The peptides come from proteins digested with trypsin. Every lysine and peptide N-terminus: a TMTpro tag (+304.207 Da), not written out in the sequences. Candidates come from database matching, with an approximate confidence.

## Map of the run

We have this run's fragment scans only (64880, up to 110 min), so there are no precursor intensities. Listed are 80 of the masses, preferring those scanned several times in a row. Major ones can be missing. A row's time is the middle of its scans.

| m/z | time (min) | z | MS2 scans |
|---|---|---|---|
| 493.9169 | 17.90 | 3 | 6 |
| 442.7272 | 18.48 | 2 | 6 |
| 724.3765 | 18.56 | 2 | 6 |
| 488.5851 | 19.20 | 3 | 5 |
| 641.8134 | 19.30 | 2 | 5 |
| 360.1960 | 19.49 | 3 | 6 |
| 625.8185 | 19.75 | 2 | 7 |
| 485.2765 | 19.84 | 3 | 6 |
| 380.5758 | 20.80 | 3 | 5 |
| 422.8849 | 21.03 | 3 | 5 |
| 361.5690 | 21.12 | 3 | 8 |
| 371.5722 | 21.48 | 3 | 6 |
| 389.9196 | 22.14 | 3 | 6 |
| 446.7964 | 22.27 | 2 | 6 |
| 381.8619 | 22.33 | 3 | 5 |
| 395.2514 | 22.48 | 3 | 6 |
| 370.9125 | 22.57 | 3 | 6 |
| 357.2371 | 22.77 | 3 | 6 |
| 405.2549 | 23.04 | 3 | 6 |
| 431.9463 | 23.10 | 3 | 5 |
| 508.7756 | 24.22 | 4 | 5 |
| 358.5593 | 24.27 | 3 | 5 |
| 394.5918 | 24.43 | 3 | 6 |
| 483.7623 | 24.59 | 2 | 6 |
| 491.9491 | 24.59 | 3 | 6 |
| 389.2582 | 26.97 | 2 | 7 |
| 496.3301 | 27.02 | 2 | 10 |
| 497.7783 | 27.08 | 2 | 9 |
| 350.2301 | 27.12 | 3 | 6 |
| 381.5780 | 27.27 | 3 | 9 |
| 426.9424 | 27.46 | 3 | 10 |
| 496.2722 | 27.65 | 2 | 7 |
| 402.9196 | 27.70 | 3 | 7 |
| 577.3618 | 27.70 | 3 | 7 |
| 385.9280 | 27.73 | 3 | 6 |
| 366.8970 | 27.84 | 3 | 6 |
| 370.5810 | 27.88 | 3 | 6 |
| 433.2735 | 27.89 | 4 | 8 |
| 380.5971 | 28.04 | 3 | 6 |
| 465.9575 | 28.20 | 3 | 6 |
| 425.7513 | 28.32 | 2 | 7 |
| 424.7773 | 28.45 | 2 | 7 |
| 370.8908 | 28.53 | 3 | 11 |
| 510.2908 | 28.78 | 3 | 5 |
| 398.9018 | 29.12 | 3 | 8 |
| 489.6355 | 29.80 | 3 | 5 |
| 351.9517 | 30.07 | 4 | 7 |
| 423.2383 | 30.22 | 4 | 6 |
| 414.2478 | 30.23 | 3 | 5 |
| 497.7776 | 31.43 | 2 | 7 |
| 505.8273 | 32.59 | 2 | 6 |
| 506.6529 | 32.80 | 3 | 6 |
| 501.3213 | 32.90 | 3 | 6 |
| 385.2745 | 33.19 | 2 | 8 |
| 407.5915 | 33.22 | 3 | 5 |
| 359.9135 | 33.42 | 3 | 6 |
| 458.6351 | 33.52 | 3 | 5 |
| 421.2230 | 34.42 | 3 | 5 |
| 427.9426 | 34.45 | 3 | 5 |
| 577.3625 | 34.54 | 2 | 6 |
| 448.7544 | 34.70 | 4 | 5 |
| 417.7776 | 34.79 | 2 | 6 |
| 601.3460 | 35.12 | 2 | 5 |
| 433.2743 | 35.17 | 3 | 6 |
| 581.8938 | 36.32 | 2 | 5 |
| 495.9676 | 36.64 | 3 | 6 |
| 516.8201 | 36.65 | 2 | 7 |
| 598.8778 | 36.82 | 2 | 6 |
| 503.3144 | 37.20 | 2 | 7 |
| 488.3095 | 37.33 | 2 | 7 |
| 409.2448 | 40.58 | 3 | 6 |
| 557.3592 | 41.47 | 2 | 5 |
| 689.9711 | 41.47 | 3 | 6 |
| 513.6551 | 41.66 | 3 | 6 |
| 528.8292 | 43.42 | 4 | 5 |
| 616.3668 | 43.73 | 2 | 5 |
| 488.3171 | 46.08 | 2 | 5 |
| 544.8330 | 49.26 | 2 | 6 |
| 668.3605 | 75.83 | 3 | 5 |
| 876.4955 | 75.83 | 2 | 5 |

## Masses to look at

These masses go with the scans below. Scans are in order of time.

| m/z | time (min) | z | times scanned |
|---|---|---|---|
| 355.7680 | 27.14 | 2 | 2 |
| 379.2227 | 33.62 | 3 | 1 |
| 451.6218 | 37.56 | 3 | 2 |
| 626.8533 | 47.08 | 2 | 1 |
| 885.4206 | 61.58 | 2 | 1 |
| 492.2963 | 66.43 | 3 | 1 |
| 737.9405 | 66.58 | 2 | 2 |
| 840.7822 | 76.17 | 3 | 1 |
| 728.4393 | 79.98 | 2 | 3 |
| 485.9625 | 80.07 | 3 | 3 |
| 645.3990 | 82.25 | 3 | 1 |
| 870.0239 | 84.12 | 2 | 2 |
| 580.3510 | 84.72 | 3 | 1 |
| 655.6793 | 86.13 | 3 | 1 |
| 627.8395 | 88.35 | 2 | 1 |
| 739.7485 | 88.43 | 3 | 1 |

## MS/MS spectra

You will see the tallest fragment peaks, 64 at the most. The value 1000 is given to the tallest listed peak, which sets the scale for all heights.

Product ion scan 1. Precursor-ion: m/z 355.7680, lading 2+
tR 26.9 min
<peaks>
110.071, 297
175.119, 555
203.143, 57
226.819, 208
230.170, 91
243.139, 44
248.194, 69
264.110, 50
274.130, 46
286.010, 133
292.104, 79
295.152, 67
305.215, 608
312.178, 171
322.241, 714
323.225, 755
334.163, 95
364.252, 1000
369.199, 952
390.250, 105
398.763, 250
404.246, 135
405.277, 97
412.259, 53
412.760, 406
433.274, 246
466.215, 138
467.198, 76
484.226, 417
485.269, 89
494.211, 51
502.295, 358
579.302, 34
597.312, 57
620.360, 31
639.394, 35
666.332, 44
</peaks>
Ion assignments: no ion series assigned
Best match: unknown

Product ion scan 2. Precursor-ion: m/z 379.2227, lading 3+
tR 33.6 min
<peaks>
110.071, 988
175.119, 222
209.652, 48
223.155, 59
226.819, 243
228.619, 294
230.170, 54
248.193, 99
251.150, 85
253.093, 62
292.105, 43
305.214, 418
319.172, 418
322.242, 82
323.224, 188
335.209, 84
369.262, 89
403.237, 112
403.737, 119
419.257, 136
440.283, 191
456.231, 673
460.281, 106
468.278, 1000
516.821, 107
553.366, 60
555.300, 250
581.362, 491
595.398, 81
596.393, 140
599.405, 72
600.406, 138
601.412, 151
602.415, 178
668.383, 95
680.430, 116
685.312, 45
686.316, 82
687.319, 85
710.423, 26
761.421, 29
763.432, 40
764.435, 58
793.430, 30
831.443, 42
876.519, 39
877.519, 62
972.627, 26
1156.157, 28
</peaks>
Ion assignments:
ion	m/z
y1 +R	175.119
y3 +GS	319.172
y4 +H	456.231
y4²⁺	228.619
y5 +V	555.300
y6 +I	668.383
b1 +Y	468.278
b2 +I	581.362
b3 +V	680.430
a1	440.283
a2	553.366
imm. H	110.071
tag ion	305.214
Best match: YIVHGSR, 95%

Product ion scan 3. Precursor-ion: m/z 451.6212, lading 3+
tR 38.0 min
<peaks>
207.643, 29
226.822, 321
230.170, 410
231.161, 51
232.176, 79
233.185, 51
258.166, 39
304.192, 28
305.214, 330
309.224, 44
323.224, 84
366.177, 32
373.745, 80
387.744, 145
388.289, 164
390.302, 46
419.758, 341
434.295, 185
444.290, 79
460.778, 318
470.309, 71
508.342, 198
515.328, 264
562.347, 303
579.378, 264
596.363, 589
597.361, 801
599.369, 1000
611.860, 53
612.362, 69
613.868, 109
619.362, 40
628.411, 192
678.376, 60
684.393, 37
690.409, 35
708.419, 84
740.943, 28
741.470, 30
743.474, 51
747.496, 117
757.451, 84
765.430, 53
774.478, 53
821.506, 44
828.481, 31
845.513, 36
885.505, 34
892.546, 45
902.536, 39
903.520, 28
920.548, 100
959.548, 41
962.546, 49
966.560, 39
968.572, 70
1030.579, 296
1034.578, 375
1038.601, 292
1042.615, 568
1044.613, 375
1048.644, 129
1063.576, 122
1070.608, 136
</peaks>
Ion assignments:
ion	m/z
y2 +GK	508.342
y3 +A	579.378
y4 +E	708.419
y5 +L	821.506
y6 +A	892.546
b1²⁺ +R	231.161
b3²⁺ +AL	323.224
b4 +E	774.478
b4²⁺	387.744
b5 +A	845.513
b6 +G	902.536
y1-NH3	434.295
y3-NH3	562.347
y4-H2O	690.409
b2-NH3	515.328
b2-NH3²⁺	258.166
b3-NH3	628.411
b4-NH3	757.451
b5-NH3	828.481
b6-NH3	885.505
tag ion	305.214
Best match: RALEAGK, 99%

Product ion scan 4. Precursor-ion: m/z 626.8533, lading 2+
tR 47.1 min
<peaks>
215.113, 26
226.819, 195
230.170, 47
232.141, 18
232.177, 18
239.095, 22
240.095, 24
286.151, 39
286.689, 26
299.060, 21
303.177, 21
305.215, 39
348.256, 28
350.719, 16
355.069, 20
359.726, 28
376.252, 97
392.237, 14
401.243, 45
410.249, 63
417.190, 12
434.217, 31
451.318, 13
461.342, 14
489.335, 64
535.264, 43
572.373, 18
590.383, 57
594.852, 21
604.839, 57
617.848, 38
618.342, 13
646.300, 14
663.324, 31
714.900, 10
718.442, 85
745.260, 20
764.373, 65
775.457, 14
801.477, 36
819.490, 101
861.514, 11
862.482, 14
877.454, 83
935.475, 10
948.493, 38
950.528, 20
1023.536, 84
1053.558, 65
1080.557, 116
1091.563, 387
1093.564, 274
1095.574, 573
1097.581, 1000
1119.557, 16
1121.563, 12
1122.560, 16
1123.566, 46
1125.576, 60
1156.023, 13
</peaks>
Ion assignments:
ion	m/z
y2 +GR	232.141
y3 +A	303.177
y4 +M	434.217
y5 +T	535.264
y6 +Q	663.324
y7 +T	764.373
y8 +L	877.454
b1 +A	376.252
b2 +L	489.335
b3 +T	590.383
b4 +Q	718.442
b5 +T	819.490
b6 +M	950.528
y2-NH3	215.113
y3-NH3	286.151
y4-NH3	417.190
y6-NH3	646.300
b3-H2O	572.373
b5-H2O	801.477
a1	348.256
a2	461.342
precursor-H2O²⁺	617.848
precursor-NH3²⁺	618.342
tag ion	305.215
Best match: ALTQTMAGR, 99%

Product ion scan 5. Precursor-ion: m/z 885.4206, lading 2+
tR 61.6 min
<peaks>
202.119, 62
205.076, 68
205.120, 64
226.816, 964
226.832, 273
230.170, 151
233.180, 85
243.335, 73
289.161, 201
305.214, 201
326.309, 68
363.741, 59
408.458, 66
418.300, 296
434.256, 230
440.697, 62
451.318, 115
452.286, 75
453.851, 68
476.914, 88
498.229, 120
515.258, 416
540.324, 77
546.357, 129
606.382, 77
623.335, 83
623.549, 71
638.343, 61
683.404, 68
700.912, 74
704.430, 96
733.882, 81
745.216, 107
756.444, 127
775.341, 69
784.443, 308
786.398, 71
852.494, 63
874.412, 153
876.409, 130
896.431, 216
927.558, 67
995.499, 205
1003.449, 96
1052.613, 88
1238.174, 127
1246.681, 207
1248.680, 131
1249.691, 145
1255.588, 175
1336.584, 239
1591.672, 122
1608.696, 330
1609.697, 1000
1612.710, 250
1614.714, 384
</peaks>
Ion assignments:
ion	m/z
y2 +NR	289.161
y4 +PE	515.258
y6 +ME	775.341
y7 +V	874.412
y8 +E	1003.449
y11 +GFE	1336.584
b1 +E	434.256
b3 +GF	638.343
b5 +EE	896.431
b6 +V	995.499
b8 +ME	1255.588
y4-NH3	498.229
precursor-H2O²⁺	876.409
tag ion	305.214
Best match: EGFEEVMEPENR, 99%

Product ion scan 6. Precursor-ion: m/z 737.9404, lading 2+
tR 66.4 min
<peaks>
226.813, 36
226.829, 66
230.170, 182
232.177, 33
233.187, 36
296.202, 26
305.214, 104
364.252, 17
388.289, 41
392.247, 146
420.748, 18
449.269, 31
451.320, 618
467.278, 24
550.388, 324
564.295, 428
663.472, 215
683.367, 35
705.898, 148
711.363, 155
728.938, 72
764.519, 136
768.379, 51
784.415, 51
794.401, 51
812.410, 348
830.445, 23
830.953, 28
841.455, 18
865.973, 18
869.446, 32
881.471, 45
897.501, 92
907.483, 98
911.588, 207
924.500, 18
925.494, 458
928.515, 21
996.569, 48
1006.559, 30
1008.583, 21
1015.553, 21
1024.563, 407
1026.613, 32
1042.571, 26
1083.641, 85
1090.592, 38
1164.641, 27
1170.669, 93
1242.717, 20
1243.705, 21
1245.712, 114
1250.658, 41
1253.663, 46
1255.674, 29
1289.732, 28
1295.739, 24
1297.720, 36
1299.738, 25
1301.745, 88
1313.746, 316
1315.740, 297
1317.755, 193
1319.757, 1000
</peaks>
Ion assignments:
ion	m/z
y1 +K	451.320
y2 +V	550.388
y3 +L	663.472
y4 +T	764.519
y5 +F	911.588
y6 +D	1026.613
y7 +G	1083.641
b1 +S	392.247
b2 +G	449.269
b3 +D	564.295
b4 +F	711.363
b5 +T	812.410
b6 +L	925.494
b7 +V	1024.563
b5-H2O	794.401
b6-H2O	907.483
b7-H2O	1006.559
a1	364.252
a4	683.367
a5	784.415
a6	897.501
a7	996.569
precursor-H2O²⁺	728.938
tag ion	305.214
Best match: SGDFTLVK, 99%

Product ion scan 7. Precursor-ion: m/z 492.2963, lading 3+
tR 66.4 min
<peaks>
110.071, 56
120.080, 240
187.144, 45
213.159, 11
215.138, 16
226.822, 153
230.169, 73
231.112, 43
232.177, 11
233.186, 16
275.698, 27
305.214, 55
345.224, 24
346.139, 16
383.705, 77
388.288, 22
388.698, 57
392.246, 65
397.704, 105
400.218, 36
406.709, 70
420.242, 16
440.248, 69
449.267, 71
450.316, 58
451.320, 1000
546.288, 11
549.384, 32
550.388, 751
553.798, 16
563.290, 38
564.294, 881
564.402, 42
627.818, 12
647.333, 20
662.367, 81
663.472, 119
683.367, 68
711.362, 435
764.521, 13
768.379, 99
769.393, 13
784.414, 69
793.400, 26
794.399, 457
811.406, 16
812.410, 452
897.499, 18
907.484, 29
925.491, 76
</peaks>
Same neutral mass as scan 6, at another charge and at about the same time. Recurring here: scan 6's b3, b4, b5, b6, y1, y2, y3 and y4.
Ion assignments:
ion	m/z
y1 +K	451.320
y2 +V	550.388
y2²⁺	275.698
y3 +L	663.472
y4 +T	764.521
b1 +S	392.246
b2 +G	449.267
b3 +D	564.294
b4 +F	711.362
b5 +T	812.410
b6 +L	925.491
b3-H2O	546.288
b5-H2O	794.399
b6-H2O	907.484
a4	683.367
a5	784.414
a6	897.499
TL-CO internal	187.144
LV internal	213.159
TL internal	215.138
imm. F	120.080
tag ion	305.214
Best match: SGDFTLVK, 99%

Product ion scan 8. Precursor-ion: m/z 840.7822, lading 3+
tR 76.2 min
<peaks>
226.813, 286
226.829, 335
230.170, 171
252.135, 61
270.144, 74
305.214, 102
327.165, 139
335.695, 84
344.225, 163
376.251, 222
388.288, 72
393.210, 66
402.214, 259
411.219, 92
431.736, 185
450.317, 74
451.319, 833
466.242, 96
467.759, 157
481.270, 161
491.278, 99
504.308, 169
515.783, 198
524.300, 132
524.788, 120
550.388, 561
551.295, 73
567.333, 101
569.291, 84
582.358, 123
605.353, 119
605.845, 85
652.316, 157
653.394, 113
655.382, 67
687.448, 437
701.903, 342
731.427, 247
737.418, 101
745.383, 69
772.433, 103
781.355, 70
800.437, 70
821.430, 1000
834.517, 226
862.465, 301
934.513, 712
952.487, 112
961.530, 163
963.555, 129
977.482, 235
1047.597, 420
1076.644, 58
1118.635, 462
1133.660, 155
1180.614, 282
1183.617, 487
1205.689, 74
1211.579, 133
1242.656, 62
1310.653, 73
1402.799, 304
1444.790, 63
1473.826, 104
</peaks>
Ion assignments:
ion	m/z
y4	466.242
y5 +W	652.316
y6 +E	781.355
y8 +PV	977.482
y10 +SF	1211.579
y11 +V	1310.653
b1 +A	376.251
b2 +D	491.278
b6²⁺	605.845
b7²⁺ +V	655.382
b9²⁺ +SF	772.433
tag ion	305.214
Best match: ADETGKVSFPVEWGAYR, 90%
Looks chimeric with: AQTTDIIAPTAGIEFHVK, 3+, precursor 840.81. Ions: y1 451.319, b2 504.308, y2 550.388, b3 605.353, y3 687.448, b5 821.430, y4 834.517, b6 934.513, y5 963.555, b7 1047.597, y6 1076.644, b8 1118.635, y7 1133.660, y10 1402.799, b12 1444.790, y11 1473.826

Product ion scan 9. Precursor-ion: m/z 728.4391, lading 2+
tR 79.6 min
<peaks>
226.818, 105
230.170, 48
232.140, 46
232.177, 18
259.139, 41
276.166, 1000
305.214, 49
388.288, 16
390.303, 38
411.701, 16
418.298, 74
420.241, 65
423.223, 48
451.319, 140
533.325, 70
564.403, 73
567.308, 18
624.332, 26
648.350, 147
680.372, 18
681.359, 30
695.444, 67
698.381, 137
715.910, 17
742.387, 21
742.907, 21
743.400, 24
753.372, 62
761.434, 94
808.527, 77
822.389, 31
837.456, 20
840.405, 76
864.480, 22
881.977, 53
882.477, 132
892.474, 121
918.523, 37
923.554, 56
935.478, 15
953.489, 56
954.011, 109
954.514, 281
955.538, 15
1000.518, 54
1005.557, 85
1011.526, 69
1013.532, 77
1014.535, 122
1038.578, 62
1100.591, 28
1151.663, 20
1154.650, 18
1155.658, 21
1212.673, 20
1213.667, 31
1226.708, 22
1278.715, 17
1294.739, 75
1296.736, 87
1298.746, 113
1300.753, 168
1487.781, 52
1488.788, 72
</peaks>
Ion assignments:
ion	m/z
y1 +K	451.319
y2 +L	564.403
y3 +M	695.444
y4 +L	808.527
y5 +D	923.554
y6 +D	1038.578
b1 +I	418.298
b2 +D	533.325
b3 +D	648.350
b4 +L	761.434
b5 +M	892.474
b6 +L	1005.557
a1	390.303
a5	864.480
tag ion	305.214
Best match: IDDLMLK, 99%
Looks chimeric with: DFGESLLVYRPPIDTR, 3+, precursor 728.06. Ions: y2 276.166, b2 567.308, b3 624.332, y6 698.381, b4 753.372, b5 840.405, b6 953.489

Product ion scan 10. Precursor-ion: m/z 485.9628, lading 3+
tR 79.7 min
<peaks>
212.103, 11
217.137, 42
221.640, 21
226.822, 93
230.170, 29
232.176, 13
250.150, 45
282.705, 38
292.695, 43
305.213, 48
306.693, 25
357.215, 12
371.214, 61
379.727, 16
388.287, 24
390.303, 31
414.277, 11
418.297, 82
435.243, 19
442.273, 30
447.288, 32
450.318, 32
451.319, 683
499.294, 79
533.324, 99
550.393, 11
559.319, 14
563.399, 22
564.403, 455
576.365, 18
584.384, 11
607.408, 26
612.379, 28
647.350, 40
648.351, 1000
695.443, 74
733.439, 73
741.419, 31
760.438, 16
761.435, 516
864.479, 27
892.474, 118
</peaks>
Same neutral mass as scan 9, in a different charge state and at about the same time. Recurring here: scan 9's b1, b2, b3, b4, b5, y1, y2 and y3.
Ion assignments:
ion	m/z
y1 +K	451.319
y2 +L	564.403
y2²⁺	282.705
y3 +M	695.443
b1 +I	418.297
b2 +D	533.324
b3 +D	648.351
b4 +L	761.435
b5 +M	892.474
a1	390.303
a4	733.439
a5	864.479
tag ion	305.213
Best match: IDDLMLK, 98%

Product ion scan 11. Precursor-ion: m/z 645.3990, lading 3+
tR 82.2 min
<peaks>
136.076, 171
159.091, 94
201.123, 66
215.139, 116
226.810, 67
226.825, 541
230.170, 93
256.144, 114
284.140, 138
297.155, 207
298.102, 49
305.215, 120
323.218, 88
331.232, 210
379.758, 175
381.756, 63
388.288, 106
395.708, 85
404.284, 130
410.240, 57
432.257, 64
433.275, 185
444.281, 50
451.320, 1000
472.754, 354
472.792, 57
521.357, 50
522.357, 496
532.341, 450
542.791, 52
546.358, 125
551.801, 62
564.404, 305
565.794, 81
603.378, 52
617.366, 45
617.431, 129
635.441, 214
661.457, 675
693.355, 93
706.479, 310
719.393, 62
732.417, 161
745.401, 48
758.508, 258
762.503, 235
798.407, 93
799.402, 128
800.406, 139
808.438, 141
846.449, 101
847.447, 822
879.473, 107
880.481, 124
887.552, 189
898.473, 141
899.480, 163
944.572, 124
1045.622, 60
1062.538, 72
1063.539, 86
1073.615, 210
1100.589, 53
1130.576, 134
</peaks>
Ion assignments:
ion	m/z
y1 +K	451.320
y2 +L	564.404
y3 +P	661.457
y3²⁺	331.232
y4 +T	762.503
y4²⁺	381.756
b1 +V	404.284
b2 +Q	532.341
b4 +LL	758.508
b5 +E	887.552
b6 +G	944.572
b7 +E	1073.615
a3	617.431
a7	1045.622
tag ion	305.215
Best match: VQLLEGEVTPLK, 99%
Looks chimeric with: QLGEDPWVAIAK, 3+, precursor 645.71. Ions: y2 522.357, b2 546.358, b3 603.378, y3 635.441, y4 706.479, b4 732.417, b5 847.447, b7 1130.576

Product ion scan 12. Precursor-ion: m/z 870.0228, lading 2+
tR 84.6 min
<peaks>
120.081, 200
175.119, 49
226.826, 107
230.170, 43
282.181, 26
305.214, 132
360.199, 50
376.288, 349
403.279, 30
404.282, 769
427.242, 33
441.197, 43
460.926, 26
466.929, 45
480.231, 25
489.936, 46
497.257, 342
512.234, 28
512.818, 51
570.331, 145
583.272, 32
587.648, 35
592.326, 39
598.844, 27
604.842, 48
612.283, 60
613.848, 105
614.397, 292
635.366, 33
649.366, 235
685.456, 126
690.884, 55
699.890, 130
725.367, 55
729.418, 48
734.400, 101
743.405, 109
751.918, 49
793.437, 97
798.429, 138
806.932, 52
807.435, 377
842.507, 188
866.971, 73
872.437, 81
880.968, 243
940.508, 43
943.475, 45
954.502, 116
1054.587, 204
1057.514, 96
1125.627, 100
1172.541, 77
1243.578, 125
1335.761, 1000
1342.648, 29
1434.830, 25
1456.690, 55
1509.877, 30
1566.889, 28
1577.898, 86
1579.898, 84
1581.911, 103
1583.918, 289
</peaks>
Ion assignments:
ion	m/z
y1 +R	175.119
y6	614.397
y7 +D	729.418
y8 +I	842.507
y10 +PD	1054.587
y13 +PLA	1335.761
b1 +V	404.282
b4 +PLA	685.456
y9-NH3	940.508
a1	376.288
PLA internal	282.181
PDID internal	441.197
PDIDA internal	512.234
PDIDAA internal	583.272
tag ion	305.214
Best match: VPLAPDIDAAIIAR, 90%

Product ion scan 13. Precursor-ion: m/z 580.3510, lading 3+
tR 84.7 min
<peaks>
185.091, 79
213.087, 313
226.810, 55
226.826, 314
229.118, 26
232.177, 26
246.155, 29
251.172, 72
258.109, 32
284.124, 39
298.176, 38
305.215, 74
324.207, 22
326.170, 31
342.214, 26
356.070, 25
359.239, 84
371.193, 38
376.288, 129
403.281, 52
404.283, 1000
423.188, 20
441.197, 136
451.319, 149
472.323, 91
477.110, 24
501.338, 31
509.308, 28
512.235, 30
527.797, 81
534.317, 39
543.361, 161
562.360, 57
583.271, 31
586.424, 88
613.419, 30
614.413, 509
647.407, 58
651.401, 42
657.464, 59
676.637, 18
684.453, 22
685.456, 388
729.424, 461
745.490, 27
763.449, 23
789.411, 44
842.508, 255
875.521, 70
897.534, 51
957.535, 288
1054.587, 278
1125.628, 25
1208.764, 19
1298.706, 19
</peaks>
The same neutral mass as scan 12, in a different charge state and at about the same time. Shared peaks include scan 12's b1, b4, y7, y8 and y10.
Ion assignments:
ion	m/z
y2 +AR	246.155
y3 +I	359.239
y4 +I	472.323
y5 +A	543.361
y7 +DA	729.424
y8 +I	842.508
y9 +D	957.535
y10 +P	1054.587
y10²⁺	527.797
b1 +V	404.283
b2 +P	501.338
b3 +L	614.413
b4 +A	685.456
b6 +PD	897.534
y3-NH3	342.214
a1	376.288
a3	586.424
a4	657.464
PD-CO internal	185.091
PD internal	213.087
DI internal	229.118
DAA internal	258.109
APD internal	284.124
PDI internal	326.170
IDAA internal	371.193
PDID internal	441.197
PDIDA internal	512.235
PDIDAA internal	583.271
tag ion	305.215
Best match: VPLAPDIDAAIIAR, 99%

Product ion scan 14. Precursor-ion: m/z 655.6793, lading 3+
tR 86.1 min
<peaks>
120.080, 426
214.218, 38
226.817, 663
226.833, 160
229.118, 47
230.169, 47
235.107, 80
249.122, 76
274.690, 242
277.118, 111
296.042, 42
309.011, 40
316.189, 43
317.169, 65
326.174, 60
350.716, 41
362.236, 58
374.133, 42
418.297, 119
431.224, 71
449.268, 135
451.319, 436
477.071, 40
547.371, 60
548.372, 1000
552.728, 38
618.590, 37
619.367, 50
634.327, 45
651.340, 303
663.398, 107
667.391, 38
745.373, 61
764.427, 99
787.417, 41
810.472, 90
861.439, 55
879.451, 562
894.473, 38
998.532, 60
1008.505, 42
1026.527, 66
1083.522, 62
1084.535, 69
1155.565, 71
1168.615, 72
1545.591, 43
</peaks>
Ion assignments:
ion	m/z
y1 +K	451.319
y2 +P	548.372
y2²⁺	274.690
y3 +D	663.398
y4 +F	810.472
b1 +G	362.236
b2 +S	449.268
b3 +W[Oxidation]	651.340
b4 +L	764.427
b5 +D	879.451
b6 +F	1026.527
b7 +E	1155.565
b5-H2O	861.439
b6-H2O	1008.505
a6	998.532
LD internal	229.118
FE-CO internal	249.122
FE internal	277.118
imm. F	120.080
Best match: GSW[Oxidation]LDFEFDPK, 90%

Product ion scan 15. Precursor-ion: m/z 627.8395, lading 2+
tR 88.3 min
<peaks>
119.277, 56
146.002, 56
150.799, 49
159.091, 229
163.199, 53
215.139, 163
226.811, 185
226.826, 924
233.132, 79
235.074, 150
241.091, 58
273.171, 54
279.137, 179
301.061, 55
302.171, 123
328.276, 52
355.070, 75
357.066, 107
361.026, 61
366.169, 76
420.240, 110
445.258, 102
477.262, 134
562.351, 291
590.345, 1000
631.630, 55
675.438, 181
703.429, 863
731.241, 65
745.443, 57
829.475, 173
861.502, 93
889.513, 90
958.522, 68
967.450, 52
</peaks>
Ion assignments:
ion	m/z
y2 +M[Oxidation]L	279.137
y3 +S	366.169
b1 +D	420.240
b2 +G	477.262
b3 +L	590.345
b4 +I	703.429
b5 +W	889.513
y2-CH4SO	215.139
y3-CH4SO	302.171
b6-H2O	958.522
a3	562.351
a4	675.438
SM[Oxidation] internal	235.074
imm. W	159.091
Best match: DGLIWSM[Oxidation]L, 99%

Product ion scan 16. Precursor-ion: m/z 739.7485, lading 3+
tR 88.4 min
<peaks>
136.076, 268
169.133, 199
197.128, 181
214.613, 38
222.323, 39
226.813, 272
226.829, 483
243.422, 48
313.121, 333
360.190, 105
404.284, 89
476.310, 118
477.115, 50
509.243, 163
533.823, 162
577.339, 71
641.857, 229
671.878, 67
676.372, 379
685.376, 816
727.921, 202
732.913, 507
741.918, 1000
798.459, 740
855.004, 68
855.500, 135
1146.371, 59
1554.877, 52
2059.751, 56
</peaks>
Ion assignments:
ion	m/z
y2 +YM	313.121
y4 +PV	509.243
b1 +V	404.284
b3²⁺ +KD	476.310
b4²⁺ +D	533.823
b5²⁺ +S	577.339
b6²⁺ +E	641.857
b7²⁺ +S	685.376
b8²⁺ +L	741.918
b9²⁺ +L	798.459
b10²⁺ +L	855.004
b7-H2O²⁺	676.372
b8-H2O²⁺	732.913
PV-CO internal	169.133
PV internal	197.128
PVY internal	360.190
imm. Y	136.076
b10²⁺ M+1	855.500
Best match: VKDDSESLLLPVYM, 99%

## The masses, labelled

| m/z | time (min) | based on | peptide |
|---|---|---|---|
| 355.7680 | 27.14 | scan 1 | not assigned |
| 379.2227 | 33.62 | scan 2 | YIVHGSR |
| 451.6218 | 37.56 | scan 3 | RALEAGK |
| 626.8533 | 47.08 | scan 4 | ALTQTMAGR |
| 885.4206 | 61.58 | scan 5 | EGFEEVMEPENR |
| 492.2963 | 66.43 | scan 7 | SGDFTLVK |
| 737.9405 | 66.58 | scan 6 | SGDFTLVK |
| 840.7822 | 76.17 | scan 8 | ADETGKVSFPVEWGAYR |
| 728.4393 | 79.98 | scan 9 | IDDLMLK |
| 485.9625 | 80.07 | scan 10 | IDDLMLK |
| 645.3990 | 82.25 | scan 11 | VQLLEGEVTPLK |
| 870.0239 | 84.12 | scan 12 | VPLAPDIDAAIIAR |
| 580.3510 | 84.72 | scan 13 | VPLAPDIDAAIIAR |
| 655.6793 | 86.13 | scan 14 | GSW[Oxidation]LDFEFDPK |
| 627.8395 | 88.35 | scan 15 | DGLIWSM[Oxidation]L |
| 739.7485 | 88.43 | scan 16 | VKDDSESLLLPVYM |